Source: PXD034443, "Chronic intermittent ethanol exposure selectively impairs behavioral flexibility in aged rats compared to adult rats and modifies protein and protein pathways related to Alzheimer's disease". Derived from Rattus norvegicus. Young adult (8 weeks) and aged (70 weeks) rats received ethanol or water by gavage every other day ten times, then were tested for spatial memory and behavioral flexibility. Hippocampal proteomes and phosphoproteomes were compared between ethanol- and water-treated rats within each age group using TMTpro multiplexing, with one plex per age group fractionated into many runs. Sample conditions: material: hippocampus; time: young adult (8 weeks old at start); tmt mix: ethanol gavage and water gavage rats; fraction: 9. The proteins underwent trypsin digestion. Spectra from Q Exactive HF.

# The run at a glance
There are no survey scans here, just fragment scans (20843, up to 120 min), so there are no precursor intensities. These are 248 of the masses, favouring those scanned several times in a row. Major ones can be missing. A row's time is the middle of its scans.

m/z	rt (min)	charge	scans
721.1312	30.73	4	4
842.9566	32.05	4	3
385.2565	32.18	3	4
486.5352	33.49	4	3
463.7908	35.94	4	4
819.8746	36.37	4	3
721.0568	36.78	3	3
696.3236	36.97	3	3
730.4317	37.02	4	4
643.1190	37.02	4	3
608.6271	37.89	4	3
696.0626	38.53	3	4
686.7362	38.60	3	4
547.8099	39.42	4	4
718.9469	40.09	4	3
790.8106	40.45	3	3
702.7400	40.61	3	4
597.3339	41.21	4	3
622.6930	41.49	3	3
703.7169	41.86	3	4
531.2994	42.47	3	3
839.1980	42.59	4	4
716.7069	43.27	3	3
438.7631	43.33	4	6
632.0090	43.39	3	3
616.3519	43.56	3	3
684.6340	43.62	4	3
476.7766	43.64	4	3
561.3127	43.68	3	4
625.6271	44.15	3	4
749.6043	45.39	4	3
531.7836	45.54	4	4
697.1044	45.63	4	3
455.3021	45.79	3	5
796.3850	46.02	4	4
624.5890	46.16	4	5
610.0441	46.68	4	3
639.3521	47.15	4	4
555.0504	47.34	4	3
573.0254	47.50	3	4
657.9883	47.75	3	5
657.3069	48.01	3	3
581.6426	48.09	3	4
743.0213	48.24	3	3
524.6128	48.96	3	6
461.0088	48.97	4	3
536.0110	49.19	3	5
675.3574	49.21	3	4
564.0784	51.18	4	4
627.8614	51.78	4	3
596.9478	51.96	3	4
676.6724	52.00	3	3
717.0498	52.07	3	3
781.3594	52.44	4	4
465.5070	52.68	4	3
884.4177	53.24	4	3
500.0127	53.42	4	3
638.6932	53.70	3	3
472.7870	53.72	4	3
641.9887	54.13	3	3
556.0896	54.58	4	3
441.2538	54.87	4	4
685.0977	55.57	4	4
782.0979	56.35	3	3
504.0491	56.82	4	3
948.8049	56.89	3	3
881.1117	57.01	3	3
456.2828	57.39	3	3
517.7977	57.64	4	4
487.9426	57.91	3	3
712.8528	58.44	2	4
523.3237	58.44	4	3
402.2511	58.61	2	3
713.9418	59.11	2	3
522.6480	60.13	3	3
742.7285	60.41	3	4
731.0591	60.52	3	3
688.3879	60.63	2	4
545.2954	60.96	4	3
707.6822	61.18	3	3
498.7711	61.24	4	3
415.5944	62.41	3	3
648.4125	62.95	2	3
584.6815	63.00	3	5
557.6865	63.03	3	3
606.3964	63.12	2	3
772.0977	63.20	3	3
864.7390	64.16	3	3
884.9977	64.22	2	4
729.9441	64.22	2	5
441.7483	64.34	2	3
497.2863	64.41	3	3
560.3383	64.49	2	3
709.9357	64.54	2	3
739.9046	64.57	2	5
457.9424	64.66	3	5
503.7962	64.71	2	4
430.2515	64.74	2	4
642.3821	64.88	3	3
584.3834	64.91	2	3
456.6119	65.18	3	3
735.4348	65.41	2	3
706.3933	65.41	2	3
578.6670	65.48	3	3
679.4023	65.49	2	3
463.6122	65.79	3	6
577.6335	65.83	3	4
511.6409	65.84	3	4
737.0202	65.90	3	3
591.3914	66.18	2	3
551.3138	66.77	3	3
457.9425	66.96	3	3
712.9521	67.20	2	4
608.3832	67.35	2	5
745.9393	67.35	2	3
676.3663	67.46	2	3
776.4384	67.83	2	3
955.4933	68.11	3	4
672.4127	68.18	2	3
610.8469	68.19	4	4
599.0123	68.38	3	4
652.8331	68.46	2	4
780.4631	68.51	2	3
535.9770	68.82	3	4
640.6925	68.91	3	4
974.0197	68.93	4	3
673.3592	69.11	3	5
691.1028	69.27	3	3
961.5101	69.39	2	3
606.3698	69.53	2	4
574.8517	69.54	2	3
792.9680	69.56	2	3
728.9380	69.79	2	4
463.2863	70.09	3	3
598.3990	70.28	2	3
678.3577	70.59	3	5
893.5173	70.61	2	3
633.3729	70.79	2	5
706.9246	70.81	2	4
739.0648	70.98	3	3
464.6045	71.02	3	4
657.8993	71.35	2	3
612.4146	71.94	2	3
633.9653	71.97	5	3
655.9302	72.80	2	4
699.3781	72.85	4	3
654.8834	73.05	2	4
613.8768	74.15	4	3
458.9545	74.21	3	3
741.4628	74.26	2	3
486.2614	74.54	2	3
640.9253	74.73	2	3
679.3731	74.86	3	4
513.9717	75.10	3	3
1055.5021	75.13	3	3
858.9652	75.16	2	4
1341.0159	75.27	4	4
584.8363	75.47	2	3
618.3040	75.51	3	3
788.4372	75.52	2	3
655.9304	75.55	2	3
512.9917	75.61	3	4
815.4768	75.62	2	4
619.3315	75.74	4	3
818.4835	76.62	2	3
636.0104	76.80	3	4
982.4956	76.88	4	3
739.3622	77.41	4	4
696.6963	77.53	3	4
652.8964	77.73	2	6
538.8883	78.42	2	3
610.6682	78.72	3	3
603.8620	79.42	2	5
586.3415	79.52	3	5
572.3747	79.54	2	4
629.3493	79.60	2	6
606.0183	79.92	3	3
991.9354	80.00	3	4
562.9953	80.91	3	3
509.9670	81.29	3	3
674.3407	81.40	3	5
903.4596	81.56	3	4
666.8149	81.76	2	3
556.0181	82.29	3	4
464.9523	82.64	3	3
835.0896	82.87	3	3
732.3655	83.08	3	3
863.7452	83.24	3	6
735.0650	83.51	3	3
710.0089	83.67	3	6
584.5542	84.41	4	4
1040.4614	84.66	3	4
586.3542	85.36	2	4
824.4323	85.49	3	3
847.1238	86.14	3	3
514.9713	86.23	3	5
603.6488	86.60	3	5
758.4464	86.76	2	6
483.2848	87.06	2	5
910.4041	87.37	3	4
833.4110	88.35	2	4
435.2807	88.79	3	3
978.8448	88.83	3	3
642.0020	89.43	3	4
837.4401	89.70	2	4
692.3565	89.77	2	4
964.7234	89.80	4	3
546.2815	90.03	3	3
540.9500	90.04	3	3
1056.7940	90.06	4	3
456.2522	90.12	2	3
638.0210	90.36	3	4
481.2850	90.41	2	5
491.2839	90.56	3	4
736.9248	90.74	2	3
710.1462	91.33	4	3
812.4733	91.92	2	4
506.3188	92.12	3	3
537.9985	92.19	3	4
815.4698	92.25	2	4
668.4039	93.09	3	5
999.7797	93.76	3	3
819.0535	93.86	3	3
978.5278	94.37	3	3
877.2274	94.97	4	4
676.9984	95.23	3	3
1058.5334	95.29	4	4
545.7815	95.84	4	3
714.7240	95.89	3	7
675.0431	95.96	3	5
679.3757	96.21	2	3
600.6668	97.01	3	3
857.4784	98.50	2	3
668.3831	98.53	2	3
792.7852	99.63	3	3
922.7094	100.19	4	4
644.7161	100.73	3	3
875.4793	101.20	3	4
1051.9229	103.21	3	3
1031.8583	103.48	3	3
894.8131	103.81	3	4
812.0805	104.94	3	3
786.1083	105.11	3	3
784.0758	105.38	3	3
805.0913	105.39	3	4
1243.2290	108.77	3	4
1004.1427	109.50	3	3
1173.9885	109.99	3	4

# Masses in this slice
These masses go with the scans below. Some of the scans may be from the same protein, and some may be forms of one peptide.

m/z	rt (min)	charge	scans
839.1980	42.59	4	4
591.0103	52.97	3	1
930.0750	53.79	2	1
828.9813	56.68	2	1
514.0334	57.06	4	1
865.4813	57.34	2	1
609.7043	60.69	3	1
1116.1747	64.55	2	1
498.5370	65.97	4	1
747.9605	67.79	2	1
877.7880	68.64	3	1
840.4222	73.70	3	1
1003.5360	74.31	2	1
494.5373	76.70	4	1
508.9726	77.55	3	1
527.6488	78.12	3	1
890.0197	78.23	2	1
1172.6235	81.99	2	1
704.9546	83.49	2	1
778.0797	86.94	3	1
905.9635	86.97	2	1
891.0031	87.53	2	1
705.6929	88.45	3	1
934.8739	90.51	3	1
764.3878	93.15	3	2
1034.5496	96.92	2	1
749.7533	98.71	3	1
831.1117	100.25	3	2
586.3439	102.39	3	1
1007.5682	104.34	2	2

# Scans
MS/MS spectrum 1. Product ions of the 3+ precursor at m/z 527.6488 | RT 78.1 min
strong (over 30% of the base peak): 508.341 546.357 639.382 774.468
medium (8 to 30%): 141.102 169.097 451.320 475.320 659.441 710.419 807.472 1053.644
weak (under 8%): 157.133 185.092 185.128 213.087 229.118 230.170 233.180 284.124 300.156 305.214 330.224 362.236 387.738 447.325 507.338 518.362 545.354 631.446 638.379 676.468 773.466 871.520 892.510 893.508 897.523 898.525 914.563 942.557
Peptide matches:
  [TMTpro]-GIALDPAMGK[TMTpro] - 99%
Annotated peaks: 141.102 [int. PA-CO], 157.133 [int. IA-CO], 169.097 [int. PA], 185.092 [int. DP-CO], 185.128 [int. IA], 213.087 [int. DP], 229.118 [int. LD], 284.124 [int. DPA], 300.156 [int. ALD], 305.214 [cleaved tag], 362.236 [b1], 447.325 [a2], 451.320 [y1], 475.320 [b2], 508.341 [y2], 518.362 [a3], 546.357 [b3], 631.446 [a4], 639.382 [y3], 659.441 [b4], 710.419 [y4], 774.468 [b5], 807.472 [y5], 871.520 [b6], 914.563 [a7], 942.557 [b7]

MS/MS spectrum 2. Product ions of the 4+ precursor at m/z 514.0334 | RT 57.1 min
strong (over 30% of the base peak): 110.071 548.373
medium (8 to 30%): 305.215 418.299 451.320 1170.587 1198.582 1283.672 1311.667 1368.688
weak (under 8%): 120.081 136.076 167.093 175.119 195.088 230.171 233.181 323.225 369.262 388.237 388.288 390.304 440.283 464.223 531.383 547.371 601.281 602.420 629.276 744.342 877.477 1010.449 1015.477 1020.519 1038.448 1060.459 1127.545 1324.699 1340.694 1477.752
Peptide matches:
  [TMTpro]-IIAC[Carbamidomethyl]DGGGGALGHPK[TMTpro] with a sodium ion in place of a proton (+21.982 Da) (unlocalised) - 90%
Annotated peaks: 110.071 [immonium H], 167.093 [int. GH-CO], 195.088 [int. GH], 305.215 [cleaved tag], 390.304 [a1], 418.299 [b1], 451.320 [y1], 531.383 [b2], 548.373 [y2], 602.420 [b3], 1127.545 [b9], 1170.587 [a10], 1198.582 [b10], 1283.672 [a11], 1311.667 [b11], 1340.694 [a12], 1368.688 [b12]

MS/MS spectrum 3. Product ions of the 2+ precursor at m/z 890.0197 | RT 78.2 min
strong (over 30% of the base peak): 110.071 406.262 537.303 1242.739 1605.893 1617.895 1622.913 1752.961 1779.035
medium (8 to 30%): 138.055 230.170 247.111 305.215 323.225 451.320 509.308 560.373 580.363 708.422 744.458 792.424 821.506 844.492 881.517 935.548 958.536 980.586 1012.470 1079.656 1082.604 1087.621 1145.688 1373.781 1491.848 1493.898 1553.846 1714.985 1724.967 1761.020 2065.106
Peptide matches:
  [TMTpro]-TMPPINLQEK[TMTpro] - 99%
Annotated peaks: 305.215 [cleaved tag], 406.262 [b1], 451.320 [y1], 509.308 [a2], 537.303 [b2], 580.363 [y2], 708.422 [y3], 821.506 [y4], 844.492 [b5], 935.548 [y5], 958.536 [b6], 1145.688 [y7], 1242.739 [y8], 1373.781 [y9], 1779.035 [p]

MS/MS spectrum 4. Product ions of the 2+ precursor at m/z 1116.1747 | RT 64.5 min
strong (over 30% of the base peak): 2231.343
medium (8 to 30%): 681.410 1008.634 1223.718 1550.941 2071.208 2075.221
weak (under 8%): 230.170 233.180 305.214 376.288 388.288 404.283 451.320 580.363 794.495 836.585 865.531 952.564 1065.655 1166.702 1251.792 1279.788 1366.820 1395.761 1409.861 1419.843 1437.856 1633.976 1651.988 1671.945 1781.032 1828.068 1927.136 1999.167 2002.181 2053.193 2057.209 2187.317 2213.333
Peptide matches:
  [TMTpro]-VK[TMTpro]GDGTISAITEK[TMTpro] - 99%
Annotated peaks: 305.214 [cleaved tag], 376.288 [a1], 404.283 [b1], 451.320 [y1], 580.363 [y2], 681.410 [y3], 794.495 [y4], 836.585 [b2], 865.531 [y5], 952.564 [y6], 1008.634 [b4], 1065.655 [b5], 1166.702 [b6], 1223.718 [y9], 1251.792 [a7], 1279.788 [b7], 1366.820 [b8], 1395.761 [y11], 1409.861 [a9], 1419.843 [b9-H2O], 1437.856 [b9], 1550.941 [b10], 1633.976 [b11-H2O], 1651.988 [b11], 1781.032 [b12], 1828.068 [y12], 2231.343 [p]

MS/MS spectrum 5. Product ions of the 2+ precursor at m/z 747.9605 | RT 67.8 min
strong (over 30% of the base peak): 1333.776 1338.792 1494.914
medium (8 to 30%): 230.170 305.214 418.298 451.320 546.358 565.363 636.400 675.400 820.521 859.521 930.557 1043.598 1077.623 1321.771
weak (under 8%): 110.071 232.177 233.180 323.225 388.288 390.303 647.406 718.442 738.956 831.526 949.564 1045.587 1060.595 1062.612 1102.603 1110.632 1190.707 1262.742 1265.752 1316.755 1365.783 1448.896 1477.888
Peptide matches:
  [TMTpro]-LQEALANK[TMTpro] - 99%
Annotated peaks: 305.214 [cleaved tag], 390.303 [a1], 418.298 [b1], 451.320 [y1], 546.358 [b2], 565.363 [y2], 636.400 [y3], 647.406 [a3], 675.400 [b3], 738.956 [p-H2O++], 820.521 [y5], 831.526 [a5], 859.521 [b5], 930.557 [b6], 949.564 [y6], 1060.595 [y7-NH3], 1077.623 [y7], 1494.914 [p]

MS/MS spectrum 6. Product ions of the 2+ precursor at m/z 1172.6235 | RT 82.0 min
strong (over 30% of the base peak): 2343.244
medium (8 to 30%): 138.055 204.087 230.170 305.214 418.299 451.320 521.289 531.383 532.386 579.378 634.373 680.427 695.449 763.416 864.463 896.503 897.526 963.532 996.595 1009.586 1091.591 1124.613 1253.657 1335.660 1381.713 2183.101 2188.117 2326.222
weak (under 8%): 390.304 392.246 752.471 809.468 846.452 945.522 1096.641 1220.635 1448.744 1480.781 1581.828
Peptide matches:
  [TMTpro]-SELETVQEDLSETQK[TMTpro] - 99%
Annotated peaks: 305.214 [cleaved tag], 392.246 [b1], 451.320 [y1], 521.289 [b2], 579.378 [y2], 634.373 [b3], 680.427 [y3], 763.416 [b4], 809.468 [y4], 846.452 [b5-H2O], 864.463 [b5], 896.503 [y5], 945.522 [b6-H2O], 963.532 [b6], 1009.586 [y6], 1091.591 [b7], 1124.613 [y7], 1220.635 [b8], 1253.657 [y8], 1335.660 [b9], 1381.713 [y9], 1448.744 [b10], 1480.781 [y10], 1581.828 [y11]

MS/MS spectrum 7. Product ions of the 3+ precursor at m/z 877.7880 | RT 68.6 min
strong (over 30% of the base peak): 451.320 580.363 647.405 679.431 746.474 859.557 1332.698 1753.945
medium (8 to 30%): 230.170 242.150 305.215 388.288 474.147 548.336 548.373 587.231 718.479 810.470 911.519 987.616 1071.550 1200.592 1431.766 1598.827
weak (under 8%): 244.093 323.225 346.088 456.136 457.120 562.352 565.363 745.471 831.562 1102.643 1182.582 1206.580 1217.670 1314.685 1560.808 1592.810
Peptide matches:
  K[TMTpro]DVVIQDDDVEC[Carbamidomethyl]TMVEK[TMTpro] - 99%
Annotated peaks: 242.150 [int. IQ], 244.093 [int. QD], 305.215 [cleaved tag], 346.088 [int. DDD], 451.320 [y1], 474.147 [int. QDDD], 548.336 [b2], 562.352 [y2-H2O], 580.363 [y2], 647.405 [b3], 679.431 [y3], 718.479 [a4], 746.474 [b4], 810.470 [y4], 831.562 [a5], 859.557 [b5], 911.519 [y5], 987.616 [b6], 1071.550 [y6], 1102.643 [b7], 1182.582 [y7-H2O], 1200.592 [y7], 1217.670 [b8], 1314.685 [b9-H2O], 1332.698 [b9], 1431.766 [b10], 1560.808 [b11]

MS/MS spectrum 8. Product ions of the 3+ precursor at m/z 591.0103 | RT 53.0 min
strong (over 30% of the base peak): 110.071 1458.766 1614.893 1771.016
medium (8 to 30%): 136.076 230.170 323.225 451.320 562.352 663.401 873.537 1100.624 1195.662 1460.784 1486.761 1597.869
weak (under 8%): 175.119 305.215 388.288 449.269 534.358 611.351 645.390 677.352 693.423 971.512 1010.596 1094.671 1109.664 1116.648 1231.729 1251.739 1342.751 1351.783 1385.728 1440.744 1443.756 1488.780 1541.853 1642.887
Peptide matches:
  [TMTpro]-DIK[TMTpro]EHAFFR - 98%
Annotated peaks: 110.071 [immonium H], 175.119 [y1], 305.215 [cleaved tag], 677.352 [y5], 1094.671 [b4], 1231.729 [b5], 1351.783 [y8], 1771.016 [p]
Apparently also in the isolation window: [TMTpro]-SGLTPLHVAAHYDNQK[TMTpro] [z=4] - 449.269 [b2], 451.320 [y1], 562.352 [b3], 663.401 [b4], 693.423 [y3], 873.537 [b6], 971.512 [y5], 1010.596 [b7], 1109.664 [b8], 1251.739 [b10]

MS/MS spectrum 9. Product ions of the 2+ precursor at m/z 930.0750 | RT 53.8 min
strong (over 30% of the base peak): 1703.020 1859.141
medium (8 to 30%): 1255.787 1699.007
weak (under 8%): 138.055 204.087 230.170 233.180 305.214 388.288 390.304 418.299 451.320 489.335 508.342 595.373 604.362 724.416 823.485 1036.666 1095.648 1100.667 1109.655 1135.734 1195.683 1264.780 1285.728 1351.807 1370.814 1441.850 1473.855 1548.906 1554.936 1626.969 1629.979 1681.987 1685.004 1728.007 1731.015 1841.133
Peptide matches:
  [TMTpro]-IADK[TMTpro]VESGK[TMTpro] - 99%
Annotated peaks: 305.214 [cleaved tag], 390.304 [a1], 418.299 [b1], 451.320 [y1], 489.335 [b2], 508.342 [y2], 595.373 [y3], 604.362 [b3], 724.416 [y4], 823.485 [y5], 1036.666 [b4], 1135.734 [b5], 1255.787 [y6], 1264.780 [b6], 1351.807 [b7], 1370.814 [y7], 1441.850 [y8], 1859.141 [p]

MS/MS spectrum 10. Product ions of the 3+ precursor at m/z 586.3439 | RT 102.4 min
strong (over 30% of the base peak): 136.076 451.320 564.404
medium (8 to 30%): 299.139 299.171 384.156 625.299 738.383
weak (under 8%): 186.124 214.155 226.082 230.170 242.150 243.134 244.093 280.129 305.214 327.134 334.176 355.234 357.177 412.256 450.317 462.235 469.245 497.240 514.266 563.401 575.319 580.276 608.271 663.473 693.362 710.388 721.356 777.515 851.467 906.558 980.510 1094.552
Peptide matches:
  YYGLQILENVIK[TMTpro] - 99%
Annotated peaks: 136.076 [immonium Y], 214.155 [int. LQ-CO], 226.082 [int. EN-H2O], 242.150 [int. LQ], 243.134 [int. LE], 244.093 [int. EN], 299.139 [a2], 299.171 [int. GLQ], 305.214 [cleaved tag], 327.134 [b2], 334.176 [int. YGL], 355.234 [int. LQI], 357.177 [int. LEN], 384.156 [b3], 412.256 [int. GLQI], 451.320 [y1], 462.235 [int. YGLQ], 469.245 [a4], 497.240 [b4], 564.404 [y2], 608.271 [b5-NH3], 625.299 [b5], 663.473 [y3], 710.388 [a6], 721.356 [b6-NH3], 738.383 [b6], 777.515 [y4], 851.467 [b7], 906.558 [y5], 980.510 [b8], 1094.552 [b9]

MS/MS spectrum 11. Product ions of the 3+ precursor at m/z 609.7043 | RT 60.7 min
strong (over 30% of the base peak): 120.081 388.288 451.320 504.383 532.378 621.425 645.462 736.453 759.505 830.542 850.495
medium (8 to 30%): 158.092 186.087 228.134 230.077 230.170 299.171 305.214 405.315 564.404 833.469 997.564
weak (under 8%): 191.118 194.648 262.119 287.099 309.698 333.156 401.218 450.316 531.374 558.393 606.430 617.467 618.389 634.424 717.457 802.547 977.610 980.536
Peptide matches:
  K[TMTpro]VINAFNDGLK[TMTpro] - 90%
  [TMTpro]-KVINAFNDGLK[TMTpro] - 5%
These differ only in where the modification sits.
Annotated peaks for the leading candidate: 120.081 [immonium F], 158.092 [int. NA-CO], 186.087 [int. NA], 228.134 [int. IN], 230.077 [int. ND], 262.119 [int. FN], 287.099 [int. NDG], 299.171 [int. INA], 305.214 [cleaved tag], 333.156 [int. NAF], 405.315 [a1], 451.320 [y1], 504.383 [a2], 532.378 [b2], 564.404 [y2], 617.467 [a3], 621.425 [y3], 645.462 [b3], 736.453 [y4], 759.505 [b4], 802.547 [a5], 830.542 [b5], 833.469 [y5-NH3], 850.495 [y5], 977.610 [b6], 980.536 [y6-NH3], 997.564 [y6]

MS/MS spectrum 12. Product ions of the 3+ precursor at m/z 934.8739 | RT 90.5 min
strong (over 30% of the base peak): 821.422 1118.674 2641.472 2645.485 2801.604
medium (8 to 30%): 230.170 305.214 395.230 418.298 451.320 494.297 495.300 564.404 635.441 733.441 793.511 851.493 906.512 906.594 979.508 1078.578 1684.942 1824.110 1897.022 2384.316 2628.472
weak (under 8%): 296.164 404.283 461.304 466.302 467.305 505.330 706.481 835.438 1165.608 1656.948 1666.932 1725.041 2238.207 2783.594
Peptide matches:
  [TMTpro]-ISVEMDVSSK[TMTpro]PDLSAALK[TMTpro] - 99%
Annotated peaks: 305.214 [cleaved tag], 418.298 [b1], 451.320 [y1], 505.330 [b2], 564.404 [y2], 635.441 [y3], 706.481 [y4], 733.441 [b4], 793.511 [y5], 906.594 [y6], 979.508 [b6], 1078.578 [b7], 1118.674 [y8], 1165.608 [b8], 1656.948 [a10], 1666.932 [b10-H2O], 1684.942 [b10], 1725.041 [y11], 1824.110 [y12], 1897.022 [b12]

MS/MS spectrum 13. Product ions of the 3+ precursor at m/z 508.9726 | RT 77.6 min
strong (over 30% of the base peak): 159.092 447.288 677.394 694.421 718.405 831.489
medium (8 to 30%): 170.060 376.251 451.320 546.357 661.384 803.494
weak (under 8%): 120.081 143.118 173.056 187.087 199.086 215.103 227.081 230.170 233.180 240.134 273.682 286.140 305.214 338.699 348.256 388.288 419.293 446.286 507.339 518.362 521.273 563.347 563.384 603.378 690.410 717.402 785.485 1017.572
Peptide matches:
  [TMTpro]-AAVN[Deamidated]GLWGK[TMTpro] - 99%
Annotated peaks: 159.092 [immonium W], 173.056 [int. N[Deamidated]G], 215.103 [int. VN[Deamidated]], 286.140 [int. AVN[Deamidated]], 305.214 [cleaved tag], 348.256 [a1], 376.251 [b1], 419.293 [a2], 447.288 [b2], 451.320 [y1], 518.362 [a3], 546.357 [b3], 661.384 [b4], 677.394 [y3-NH3], 690.410 [a5], 694.421 [y3], 718.405 [b5], 803.494 [a6], 831.489 [b6], 1017.572 [b7]

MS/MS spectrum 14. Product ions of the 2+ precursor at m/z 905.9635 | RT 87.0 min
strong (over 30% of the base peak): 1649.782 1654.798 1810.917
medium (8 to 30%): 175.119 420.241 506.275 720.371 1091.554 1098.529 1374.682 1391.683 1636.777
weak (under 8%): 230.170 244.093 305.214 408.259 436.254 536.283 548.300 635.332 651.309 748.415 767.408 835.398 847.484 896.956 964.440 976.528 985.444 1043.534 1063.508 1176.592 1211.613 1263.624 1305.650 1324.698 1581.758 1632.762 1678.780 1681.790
Peptide matches:
  [TMTpro]-DQSLVEDVDTMVR - 99%
Annotated peaks: 175.119 [y1], 305.214 [cleaved tag], 420.241 [b1], 506.275 [y4], 548.300 [b2], 635.332 [b3], 720.371 [y6], 748.415 [b4], 835.398 [y7], 847.484 [b5], 896.956 [p-H2O++], 964.440 [y8], 976.528 [b6], 1063.508 [y9], 1091.554 [b7], 1176.592 [y10], 1263.624 [y11], 1305.650 [b9], 1391.683 [y12], 1810.917 [p]

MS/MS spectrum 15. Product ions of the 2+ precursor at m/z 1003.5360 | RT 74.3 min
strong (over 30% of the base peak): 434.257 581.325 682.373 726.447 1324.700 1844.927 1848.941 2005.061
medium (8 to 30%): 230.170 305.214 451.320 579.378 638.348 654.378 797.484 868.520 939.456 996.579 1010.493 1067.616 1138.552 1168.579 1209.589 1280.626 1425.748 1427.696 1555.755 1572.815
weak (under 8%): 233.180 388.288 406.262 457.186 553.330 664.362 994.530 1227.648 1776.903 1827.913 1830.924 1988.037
Peptide matches:
  [TMTpro]-EFTPC[Carbamidomethyl]AQAAFQK[TMTpro] - 99%
Annotated peaks: 305.214 [cleaved tag], 406.262 [a1], 434.257 [b1], 451.320 [y1], 457.186 [int. PC[Carbamidomethyl]AQ], 553.330 [a2], 579.378 [y2], 581.325 [b2], 654.378 [a3], 664.362 [b3-H2O], 682.373 [b3], 726.447 [y3], 797.484 [y4], 868.520 [y5], 939.456 [b5], 994.530 [p-H2O++], 996.579 [y6], 1010.493 [b6], 1067.616 [y7], 1138.552 [b7], 1209.589 [b8], 1227.648 [y8], 1280.626 [b9], 1324.700 [y9], 1425.748 [y10], 1427.696 [b10], 1555.755 [b11], 1572.815 [y11]

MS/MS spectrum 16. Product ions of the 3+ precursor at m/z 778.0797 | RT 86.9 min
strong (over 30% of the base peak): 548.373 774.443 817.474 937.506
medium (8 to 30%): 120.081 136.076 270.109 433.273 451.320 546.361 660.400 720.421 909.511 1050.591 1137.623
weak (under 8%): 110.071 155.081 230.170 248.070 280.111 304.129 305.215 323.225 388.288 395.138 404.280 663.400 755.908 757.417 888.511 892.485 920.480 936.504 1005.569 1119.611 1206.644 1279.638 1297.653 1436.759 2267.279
Peptide matches:
  [TMTpro]-QINNYISC[Carbamidomethyl]FAPGDPK[TMTpro] - 99%
Annotated peaks: 120.081 [immonium F], 136.076 [immonium Y], 155.081 [int. PG], 248.070 [int. SC[Carbamidomethyl]], 270.109 [int. PGD], 305.215 [cleaved tag], 395.138 [int. SC[Carbamidomethyl]F], 433.273 [b1], 451.320 [y1], 546.361 [b2], 548.373 [y2], 660.400 [b3], 663.400 [y3], 720.421 [y4], 757.417 [b4-NH3], 774.443 [b4], 817.474 [y5], 888.511 [y6], 909.511 [a5], 920.480 [b5-NH3], 937.506 [b5], 1050.591 [b6], 1119.611 [b7-H2O], 1137.623 [b7], 1279.638 [b8-H2O], 1297.653 [b8]

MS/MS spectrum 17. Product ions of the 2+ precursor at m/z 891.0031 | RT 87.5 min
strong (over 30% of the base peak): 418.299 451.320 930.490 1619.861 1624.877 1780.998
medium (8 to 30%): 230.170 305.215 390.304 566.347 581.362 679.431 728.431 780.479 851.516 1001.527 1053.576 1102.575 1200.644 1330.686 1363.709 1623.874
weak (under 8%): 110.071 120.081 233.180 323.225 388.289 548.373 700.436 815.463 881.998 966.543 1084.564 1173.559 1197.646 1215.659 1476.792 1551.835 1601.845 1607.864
Peptide matches:
  [TMTpro]-LYFSDATLDK[TMTpro] - 99%
Annotated peaks: 120.081 [immonium F], 305.215 [cleaved tag], 390.304 [a1], 418.299 [b1], 451.320 [y1], 566.347 [y2], 581.362 [b2], 679.431 [y3], 700.436 [a3], 728.431 [b3], 780.479 [y4], 815.463 [b4], 851.516 [y5], 881.998 [p-H2O++], 930.490 [b5], 966.543 [y6], 1001.527 [b6], 1053.576 [y7], 1084.564 [b7-H2O], 1102.575 [b7], 1197.646 [b8-H2O], 1200.644 [y8], 1215.659 [b8], 1330.686 [b9], 1363.709 [y9], 1780.998 [p]

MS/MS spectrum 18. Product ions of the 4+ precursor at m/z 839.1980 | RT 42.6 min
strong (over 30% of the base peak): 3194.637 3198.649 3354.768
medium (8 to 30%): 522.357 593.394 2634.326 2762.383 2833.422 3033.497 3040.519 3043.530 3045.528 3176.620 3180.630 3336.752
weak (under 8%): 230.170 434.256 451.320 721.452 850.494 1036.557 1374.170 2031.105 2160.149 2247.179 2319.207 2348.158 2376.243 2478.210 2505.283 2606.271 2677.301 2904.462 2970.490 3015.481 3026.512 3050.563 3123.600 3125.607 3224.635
Peptide matches:
  [TMTpro]-ESEEEEK[TMTpro]K[TMTpro]EESAGEEQAAK[TMTpro] - 90%
Annotated peaks: 434.256 [b1], 451.320 [y1], 522.357 [y2], 593.394 [y3], 721.452 [y4], 850.494 [y5], 1036.557 [y7], 2031.105 [b9], 2160.149 [b10], 2247.179 [b11]

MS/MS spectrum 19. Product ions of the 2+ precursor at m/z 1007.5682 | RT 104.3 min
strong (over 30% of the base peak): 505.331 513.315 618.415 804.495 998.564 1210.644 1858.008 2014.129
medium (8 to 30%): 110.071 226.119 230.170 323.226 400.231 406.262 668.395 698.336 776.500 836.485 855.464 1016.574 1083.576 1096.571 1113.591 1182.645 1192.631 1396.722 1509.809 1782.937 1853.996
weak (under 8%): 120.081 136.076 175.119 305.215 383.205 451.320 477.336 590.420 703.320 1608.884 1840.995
Peptide matches:
  [TMTpro]-TVLWPN[Deamidated]GLSLDIPAGR - 99%
Annotated peaks: 175.119 [y1], 226.119 [int. PAG], 305.215 [cleaved tag], 383.205 [y4-NH3], 400.231 [y4], 406.262 [b1], 477.336 [a2], 505.331 [b2], 513.315 [y5], 590.420 [a3], 618.415 [b3], 776.500 [a4], 804.495 [b4], 998.564 [y10], 1016.574 [b6], 1096.571 [y11-NH3], 1113.591 [y11], 1192.631 [y12-H2O], 1210.644 [y12], 1396.722 [y13], 1509.809 [y14], 1608.884 [y15], 2014.129 [p]

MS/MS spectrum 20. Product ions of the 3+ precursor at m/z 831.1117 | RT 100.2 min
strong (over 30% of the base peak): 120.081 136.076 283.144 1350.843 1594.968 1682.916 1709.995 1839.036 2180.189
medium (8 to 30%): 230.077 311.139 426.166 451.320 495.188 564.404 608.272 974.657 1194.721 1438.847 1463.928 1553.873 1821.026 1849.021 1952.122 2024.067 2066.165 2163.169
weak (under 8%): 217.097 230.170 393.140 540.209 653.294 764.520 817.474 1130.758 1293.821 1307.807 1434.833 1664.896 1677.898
Peptide matches:
  FYDNIEDMIGYRPLSLIK[TMTpro] - 99%
Annotated peaks: 120.081 [immonium F], 136.076 [immonium Y], 230.077 [int. DN], 283.144 [a2], 311.139 [b2], 393.140 [int. YDN], 426.166 [b3], 451.320 [y1], 540.209 [b4], 564.404 [y2], 653.294 [b5], 764.520 [y4], 974.657 [y6], 1130.758 [y7], 1293.821 [y8], 1350.843 [y9], 1463.928 [y10], 1594.968 [y11], 1709.995 [y12], 1821.026 [y13-H2O], 1839.036 [y13], 1952.122 [y14], 2066.165 [y15], 2163.169 [y16-H2O]

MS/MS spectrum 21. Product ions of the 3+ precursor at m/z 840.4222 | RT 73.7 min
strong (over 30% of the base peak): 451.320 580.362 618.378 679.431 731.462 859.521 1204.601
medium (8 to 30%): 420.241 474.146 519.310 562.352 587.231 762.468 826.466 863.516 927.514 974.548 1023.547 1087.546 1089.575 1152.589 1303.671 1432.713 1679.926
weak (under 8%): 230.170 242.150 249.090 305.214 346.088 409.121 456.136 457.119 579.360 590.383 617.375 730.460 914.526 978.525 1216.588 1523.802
Against scan 7, the neutral mass is about 112.10 Da lighter. Recurring here: that scan's y1, y2 and y3.
Peptide matches:
  [TMTpro]-DVVIQDDDVEC[Carbamidomethyl]TM[Oxidation]VEK[TMTpro] - 99%
Annotated peaks: 242.150 [int. IQ], 249.090 [int. TM[Oxidation]], 305.214 [cleaved tag], 346.088 [int. DDD], 409.121 [int. C[Carbamidomethyl]TM[Oxidation]], 420.241 [b1], 451.320 [y1], 474.146 [int. QDDD], 519.310 [b2], 562.352 [y2-H2O], 580.362 [y2], 590.383 [a3], 618.378 [b3], 679.431 [y3], 731.462 [b4], 762.468 [y4-CH4SO], 826.466 [y4], 859.521 [b5], 863.516 [y5-CH4SO], 927.514 [y5], 974.548 [b6], 1023.547 [y6-CH4SO], 1087.546 [y6], 1089.575 [b7], 1152.589 [y7-CH4SO], 1204.601 [b8], 1216.588 [y7], 1303.671 [b9], 1432.713 [b10]

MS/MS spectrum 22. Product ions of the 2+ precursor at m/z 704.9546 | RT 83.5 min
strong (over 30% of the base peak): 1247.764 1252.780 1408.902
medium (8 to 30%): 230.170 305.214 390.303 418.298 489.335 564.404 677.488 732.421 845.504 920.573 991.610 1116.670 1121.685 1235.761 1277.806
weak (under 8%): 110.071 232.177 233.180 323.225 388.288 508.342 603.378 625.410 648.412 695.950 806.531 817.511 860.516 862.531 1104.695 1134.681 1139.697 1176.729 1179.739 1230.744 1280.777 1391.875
Peptide matches:
  [TMTpro]-IANELK[TMTpro]L - 90%
  [TMTpro]-LANEIK[TMTpro]L - 10%
These differ only by I and L, which have the same mass.
Annotated peaks for the leading candidate: 305.214 [cleaved tag], 390.303 [a1], 418.298 [b1], 489.335 [b2], 564.404 [y2], 603.378 [b3], 677.488 [y3], 695.950 [p-H2O++], 732.421 [b4], 806.531 [y4], 817.511 [a5], 845.504 [b5], 920.573 [y5], 991.610 [y6], 1277.806 [b6], 1408.902 [p]

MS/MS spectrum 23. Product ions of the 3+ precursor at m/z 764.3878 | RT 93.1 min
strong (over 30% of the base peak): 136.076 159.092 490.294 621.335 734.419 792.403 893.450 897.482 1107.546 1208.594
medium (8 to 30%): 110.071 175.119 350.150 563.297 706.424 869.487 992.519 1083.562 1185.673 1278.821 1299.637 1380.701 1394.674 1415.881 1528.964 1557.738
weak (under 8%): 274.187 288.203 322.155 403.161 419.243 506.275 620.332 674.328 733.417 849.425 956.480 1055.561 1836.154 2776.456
Peptide matches:
  [TMTpro]-GQMIYWTDVTTQGSMIR - 99%
Annotated peaks: 136.076 [immonium Y], 159.092 [immonium W], 175.119 [y1], 288.203 [y2], 322.155 [int. YW-CO], 350.150 [int. YW], 403.161 [int. WTD], 419.243 [y3], 490.294 [b2], 506.275 [y4], 563.297 [y5], 621.335 [b3], 674.328 [y6-NH3], 706.424 [a4], 734.419 [b4], 792.403 [y7], 869.487 [a5], 893.450 [y8], 897.482 [b5], 992.519 [y9], 1055.561 [a6], 1083.562 [b6], 1107.546 [y10], 1208.594 [y11], 1299.637 [b8], 1380.701 [b9-H2O], 1394.674 [y12], 1557.738 [y13]

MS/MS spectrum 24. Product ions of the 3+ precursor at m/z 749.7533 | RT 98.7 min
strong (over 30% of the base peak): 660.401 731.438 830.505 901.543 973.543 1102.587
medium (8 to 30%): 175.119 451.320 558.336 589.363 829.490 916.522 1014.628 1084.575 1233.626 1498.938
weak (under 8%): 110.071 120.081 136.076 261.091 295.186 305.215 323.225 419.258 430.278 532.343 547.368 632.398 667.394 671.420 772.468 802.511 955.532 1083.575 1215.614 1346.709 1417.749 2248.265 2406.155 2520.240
Peptide matches:
  [TMTpro]-NLGAAVAIMEGSGTIQGVVR - 99%
Annotated peaks: 175.119 [y1], 261.091 [int. ME], 305.215 [cleaved tag], 419.258 [b1], 430.278 [y4], 532.343 [b2], 558.336 [y5], 589.363 [b3], 660.401 [b4], 671.420 [y6], 731.438 [b5], 772.468 [y7], 802.511 [a6], 829.490 [y8], 830.505 [b6], 901.543 [b7], 916.522 [y9], 955.532 [y10-H2O], 973.543 [y10], 1014.628 [b8], 1084.575 [y11-H2O], 1102.587 [y11], 1215.614 [y12-H2O], 1233.626 [y12], 1346.709 [y13], 1417.749 [y14]

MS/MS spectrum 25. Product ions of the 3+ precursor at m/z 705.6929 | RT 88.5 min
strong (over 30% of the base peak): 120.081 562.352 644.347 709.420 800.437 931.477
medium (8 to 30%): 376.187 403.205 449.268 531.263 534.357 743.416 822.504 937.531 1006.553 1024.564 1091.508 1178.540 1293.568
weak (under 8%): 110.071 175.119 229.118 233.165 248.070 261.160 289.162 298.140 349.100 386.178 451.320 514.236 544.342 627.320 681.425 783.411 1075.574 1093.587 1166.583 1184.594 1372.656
Peptide matches:
  [TMTpro]-GSIFLDSC[Carbamidomethyl]MGVIQNNR - 99%
Annotated peaks: 120.081 [immonium F], 175.119 [y1], 229.118 [int. LD], 233.165 [int. IF-CO], 248.070 [int. SC[Carbamidomethyl]], 261.160 [int. IF], 289.162 [y2], 349.100 [int. C[Carbamidomethyl]MG], 376.187 [int. FLD], 386.178 [y3-NH3], 403.205 [y3], 449.268 [b2], 514.236 [y4-NH3], 531.263 [y4], 534.357 [a3], 544.342 [b3-H2O], 562.352 [b3], 627.320 [y5-NH3], 644.347 [y5], 681.425 [a4], 709.420 [b4], 743.416 [y6], 783.411 [y7-NH3], 800.437 [y7], 822.504 [b5], 931.477 [y8], 937.531 [b6], 1006.553 [b7-H2O], 1024.564 [b7], 1091.508 [y9], 1166.583 [b8-H2O], 1178.540 [y10], 1184.594 [b8], 1293.568 [y11], 1372.656 [b10]

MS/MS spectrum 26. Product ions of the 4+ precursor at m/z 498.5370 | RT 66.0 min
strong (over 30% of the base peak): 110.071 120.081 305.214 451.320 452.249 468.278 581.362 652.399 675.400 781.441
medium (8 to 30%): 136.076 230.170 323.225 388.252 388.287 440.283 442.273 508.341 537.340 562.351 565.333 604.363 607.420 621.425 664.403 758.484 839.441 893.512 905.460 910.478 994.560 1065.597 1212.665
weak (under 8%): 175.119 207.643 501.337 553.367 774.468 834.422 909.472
Peptide matches:
  [TMTpro]-M[Oxidation]IVIMMGHHLGK[TMTpro] - 99%
Annotated peaks: 110.071 [immonium H], 305.214 [cleaved tag], 451.320 [y1], 452.249 [b1], 468.278 [y6-NH3++], 501.337 [b2-CH4SO], 508.341 [y2], 537.340 [a2], 565.333 [b2], 621.425 [y3], 664.403 [b3], 758.484 [y4]

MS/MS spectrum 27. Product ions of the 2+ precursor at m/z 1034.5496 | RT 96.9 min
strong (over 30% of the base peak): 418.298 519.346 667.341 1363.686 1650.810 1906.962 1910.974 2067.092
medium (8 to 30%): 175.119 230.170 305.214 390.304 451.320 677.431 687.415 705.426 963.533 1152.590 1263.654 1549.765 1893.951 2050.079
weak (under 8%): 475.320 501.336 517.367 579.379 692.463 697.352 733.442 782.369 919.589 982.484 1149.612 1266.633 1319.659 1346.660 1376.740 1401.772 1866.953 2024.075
Peptide matches:
  [TMTpro]-ITWPNGLTVDYVTER - 90%
Annotated peaks: 175.119 [y1], 305.214 [cleaved tag], 390.304 [a1], 418.298 [b1], 501.336 [b2-H2O], 519.346 [b2], 667.341 [y5], 677.431 [a3], 687.415 [b3-H2O], 705.426 [b3], 782.369 [y6], 982.484 [y8], 1152.590 [y10], 1266.633 [y11], 1346.660 [y12-NH3], 1363.686 [y12], 1401.772 [b10], 1549.765 [y13], 1650.810 [y14]

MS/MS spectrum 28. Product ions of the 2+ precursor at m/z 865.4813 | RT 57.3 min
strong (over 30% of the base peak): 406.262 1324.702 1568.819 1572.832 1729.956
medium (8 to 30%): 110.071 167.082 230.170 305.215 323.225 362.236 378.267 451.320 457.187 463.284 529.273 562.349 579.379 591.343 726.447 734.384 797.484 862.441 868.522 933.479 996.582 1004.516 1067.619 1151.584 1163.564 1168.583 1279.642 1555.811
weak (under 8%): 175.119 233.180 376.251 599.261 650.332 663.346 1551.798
Compared with scan 15, this peptide measures about 276.11 Da lighter. Shared peaks include that scan's y1, y2, y3, y4, y5, y6, y7 and y9. Moved by the same mass: scan 15's b3 to 406.262 (b1 here), b5 to 663.346 (b3 here), b6 to 734.384 (b4 here), b7 to 862.441 (b5 here), b8 to 933.479 (b6 here).
Peptide matches:
  [TMTpro]-TPC[Carbamidomethyl]AQAAFQK[TMTpro] - 99%
Annotated peaks: 305.215 [cleaved tag], 378.267 [a1], 406.262 [b1], 451.320 [y1], 457.187 [int. PC[Carbamidomethyl]AQ], 562.349 [y2-NH3], 579.379 [y2], 599.261 [int. PC[Carbamidomethyl]AQAA], 663.346 [b3], 726.447 [y3], 734.384 [b4], 797.484 [y4], 862.441 [b5], 868.522 [y5], 933.479 [b6], 996.582 [y6], 1004.516 [b7], 1067.619 [y7], 1151.584 [b8], 1279.642 [b9], 1324.702 [y9], 1729.956 [p]

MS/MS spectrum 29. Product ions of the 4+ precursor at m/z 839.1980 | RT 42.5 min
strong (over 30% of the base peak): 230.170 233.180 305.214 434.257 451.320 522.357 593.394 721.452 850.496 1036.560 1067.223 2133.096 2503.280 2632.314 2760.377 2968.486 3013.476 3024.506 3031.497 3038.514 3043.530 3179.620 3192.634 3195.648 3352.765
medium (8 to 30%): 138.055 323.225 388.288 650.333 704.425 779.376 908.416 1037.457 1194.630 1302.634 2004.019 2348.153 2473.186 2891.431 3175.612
The same precursor as scan 18 and at about the same time. Recurring here: scan 18's b1, y1, y2, y3, y4, y5 and y7.
Peptide matches:
  [TMTpro]-ESEEEEK[TMTpro]K[TMTpro]EESAGEEQAAK[TMTpro] - 99%
Annotated peaks: 305.214 [cleaved tag], 434.257 [b1], 451.320 [y1], 522.357 [y2], 593.394 [y3], 650.333 [b3], 704.425 [y4-NH3], 721.452 [y4], 779.376 [b4], 850.496 [y5], 908.416 [b5], 1036.560 [y7], 1037.457 [b6], 1194.630 [y9]

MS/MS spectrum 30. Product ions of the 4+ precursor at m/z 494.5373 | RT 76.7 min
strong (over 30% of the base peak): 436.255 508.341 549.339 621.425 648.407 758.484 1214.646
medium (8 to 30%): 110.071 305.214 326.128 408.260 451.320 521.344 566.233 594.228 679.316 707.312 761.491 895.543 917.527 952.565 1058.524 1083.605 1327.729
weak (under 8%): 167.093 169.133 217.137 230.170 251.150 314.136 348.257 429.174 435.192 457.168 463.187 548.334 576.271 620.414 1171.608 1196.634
Against scan 26, this peptide measures about 16.00 Da lighter. The peaks in common include that scan's y1, y2, y3 and y4. Shifted by that mass: that scan's b1 to 436.255, b2 to 549.339, b3 to 648.407.
Peptide matches:
  [TMTpro]-MIVIMMGHHLGK[TMTpro] - 99%
Annotated peaks: 110.071 [immonium H], 251.150 [int. HL], 305.214 [cleaved tag], 326.128 [int. MGH], 408.260 [a1], 436.255 [b1], 451.320 [y1], 457.168 [int. MMGH], 463.187 [int. MGHH], 508.341 [y2], 521.344 [a2], 549.339 [b2], 620.414 [a3], 621.425 [y3], 648.407 [b3], 758.484 [y4], 761.491 [b4], 895.543 [y5], 952.565 [y6], 1083.605 [y7], 1214.646 [y8], 1327.729 [y9]

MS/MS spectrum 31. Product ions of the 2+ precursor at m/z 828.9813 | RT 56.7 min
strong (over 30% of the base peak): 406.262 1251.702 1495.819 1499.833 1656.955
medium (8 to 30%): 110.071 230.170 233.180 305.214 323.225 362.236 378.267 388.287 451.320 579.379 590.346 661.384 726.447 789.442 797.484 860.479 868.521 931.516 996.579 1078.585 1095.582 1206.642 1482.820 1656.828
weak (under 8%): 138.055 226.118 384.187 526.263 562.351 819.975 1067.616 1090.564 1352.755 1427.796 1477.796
Peptide matches:
  [TMTpro]-TPSAQAAFQK[TMTpro] - 99%
Annotated peaks: 305.214 [cleaved tag], 378.267 [a1], 384.187 [int. PSAQ], 406.262 [b1], 451.320 [y1], 526.263 [int. PSAQAA], 562.351 [a3], 579.379 [y2], 590.346 [b3], 661.384 [b4], 726.447 [y3], 789.442 [b5], 797.484 [y4], 819.975 [p-H2O++], 860.479 [b6], 868.521 [y5], 931.516 [b7], 996.579 [y6], 1067.616 [y7], 1078.585 [b8], 1206.642 [b9], 1251.702 [y9], 1656.955 [p]

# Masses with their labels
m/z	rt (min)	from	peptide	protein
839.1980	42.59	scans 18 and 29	[TMTpro]-ESEEEEK[TMTpro]K[TMTpro]EESAGEEQAAK[TMTpro]	Nefl
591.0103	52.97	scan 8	[TMTpro]-DIK[TMTpro]EHAFFR	Prkcb
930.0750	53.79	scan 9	[TMTpro]-IADK[TMTpro]VESGK[TMTpro]	Mtmr2
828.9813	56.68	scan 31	[TMTpro]-TPSAQAAFQK[TMTpro]	a variant or close relative of Hbb
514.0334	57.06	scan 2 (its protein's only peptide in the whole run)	[TMTpro]-IIAC[Carbamidomethyl]DGGGGALGHPK[TMTpro] + a sodium ion in place of a proton (+21.982 Da) (site open)	Ndufs6 (rests on one peptide)
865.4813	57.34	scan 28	[TMTpro]-TPC[Carbamidomethyl]AQAAFQK[TMTpro]	Hbb (or a close relative)
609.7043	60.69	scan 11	K[TMTpro]VINAFNDGLK[TMTpro] (site uncertain)	Hbb (or a close relative)
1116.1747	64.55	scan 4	[TMTpro]-VK[TMTpro]GDGTISAITEK[TMTpro]	Slc6a11
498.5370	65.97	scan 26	[TMTpro]-M[Oxidation]IVIMMGHHLGK[TMTpro]	a variant or close relative of Hbb
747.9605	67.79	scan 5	[TMTpro]-LQEALANK[TMTpro]	Golga3
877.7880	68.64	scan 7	K[TMTpro]DVVIQDDDVEC[Carbamidomethyl]TMVEK[TMTpro]	Prkcb (or a close relative)
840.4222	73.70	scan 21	[TMTpro]-DVVIQDDDVEC[Carbamidomethyl]TM[Oxidation]VEK[TMTpro]	Prkcb (or a close relative)
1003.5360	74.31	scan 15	[TMTpro]-EFTPC[Carbamidomethyl]AQAAFQK[TMTpro]	Hbb (or a close relative)
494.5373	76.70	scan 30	[TMTpro]-MIVIMMGHHLGK[TMTpro]	a variant or close relative of Hbb
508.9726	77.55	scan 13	[TMTpro]-AAVN[Deamidated]GLWGK[TMTpro]	Hbb (or a close relative)
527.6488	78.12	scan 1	[TMTpro]-GIALDPAMGK[TMTpro]	Lrp1
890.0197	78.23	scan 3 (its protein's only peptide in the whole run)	[TMTpro]-TMPPINLQEK[TMTpro]	Edc4 (rests on one peptide)
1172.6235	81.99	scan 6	[TMTpro]-SELETVQEDLSETQK[TMTpro]	Golga3
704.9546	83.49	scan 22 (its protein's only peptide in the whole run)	[TMTpro]-IANELK[TMTpro]L	Mark1 (or a close relative) (rests on one peptide)
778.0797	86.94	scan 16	[TMTpro]-QINNYISC[Carbamidomethyl]FAPGDPK[TMTpro]	Dock9
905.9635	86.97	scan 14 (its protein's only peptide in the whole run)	[TMTpro]-DQSLVEDVDTMVR	Plbd2 (rests on one peptide)
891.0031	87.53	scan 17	[TMTpro]-LYFSDATLDK[TMTpro]	Lrp1
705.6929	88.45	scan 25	[TMTpro]-GSIFLDSC[Carbamidomethyl]MGVIQNNR	Dock9
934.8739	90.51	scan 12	[TMTpro]-ISVEMDVSSK[TMTpro]PDLSAALK[TMTpro]	Nefl
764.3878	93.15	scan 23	[TMTpro]-GQMIYWTDVTTQGSMIR	Lrp1
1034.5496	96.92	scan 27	[TMTpro]-ITWPNGLTVDYVTER	Lrp1
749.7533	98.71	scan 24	[TMTpro]-NLGAAVAIMEGSGTIQGVVR	Ccs
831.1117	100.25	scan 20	FYDNIEDMIGYRPLSLIK[TMTpro]	Slc6a11
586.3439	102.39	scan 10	YYGLQILENVIK[TMTpro]	Xpo1
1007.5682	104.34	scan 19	[TMTpro]-TVLWPN[Deamidated]GLSLDIPAGR	Lrp1

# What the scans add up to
- Scans 1, 17, 19, 23 and 27: 5 peptides of Prolow-density lipoprotein receptor-related protein 1 (Lrp1, G3V928). These scans cover residues 328-337, 698-713, 2392-2401, 3069-3085 and 3189-3203 of its 4545 residues.
- Scans 4 and 20: 2 peptides of Sodium- and chloride-dependent GABA transporter 3 (Slc6a11, P31647). These scans cover residues 491-508 and 611-623 of its 627 residues.
- Scans 5 and 6: 2 peptides of Golgin A3 (Golga3, D3ZLD5). These scans cover residues 1006-1013 and 1326-1340 of its 1487 residues.
- Scans 7, 8 and 21: 3 peptides of Protein kinase C beta type (Prkcb, P68403). These scans cover residues 375-391 and 593-601 of its 671 residues. 2 of the peptides could also come from a close relative.
- Scans 11, 13, 15, 26, 28, 30 and 31: 6 peptides of Hemoglobin subunit beta-1 (Hbb, P02091) or of its close relatives.
- Scans 12, 18 and 29: 2 peptides of Neurofilament light polypeptide (Nefl, P19527). These scans cover residues 243-260 and 521-539 of its 542 residues.
- Scans 16 and 25: 2 peptides of Dedicator of cytokinesis 9 (Dock9, F1LSM8). These scans cover residues 227-242 and 1042-1056 of its 2116 residues.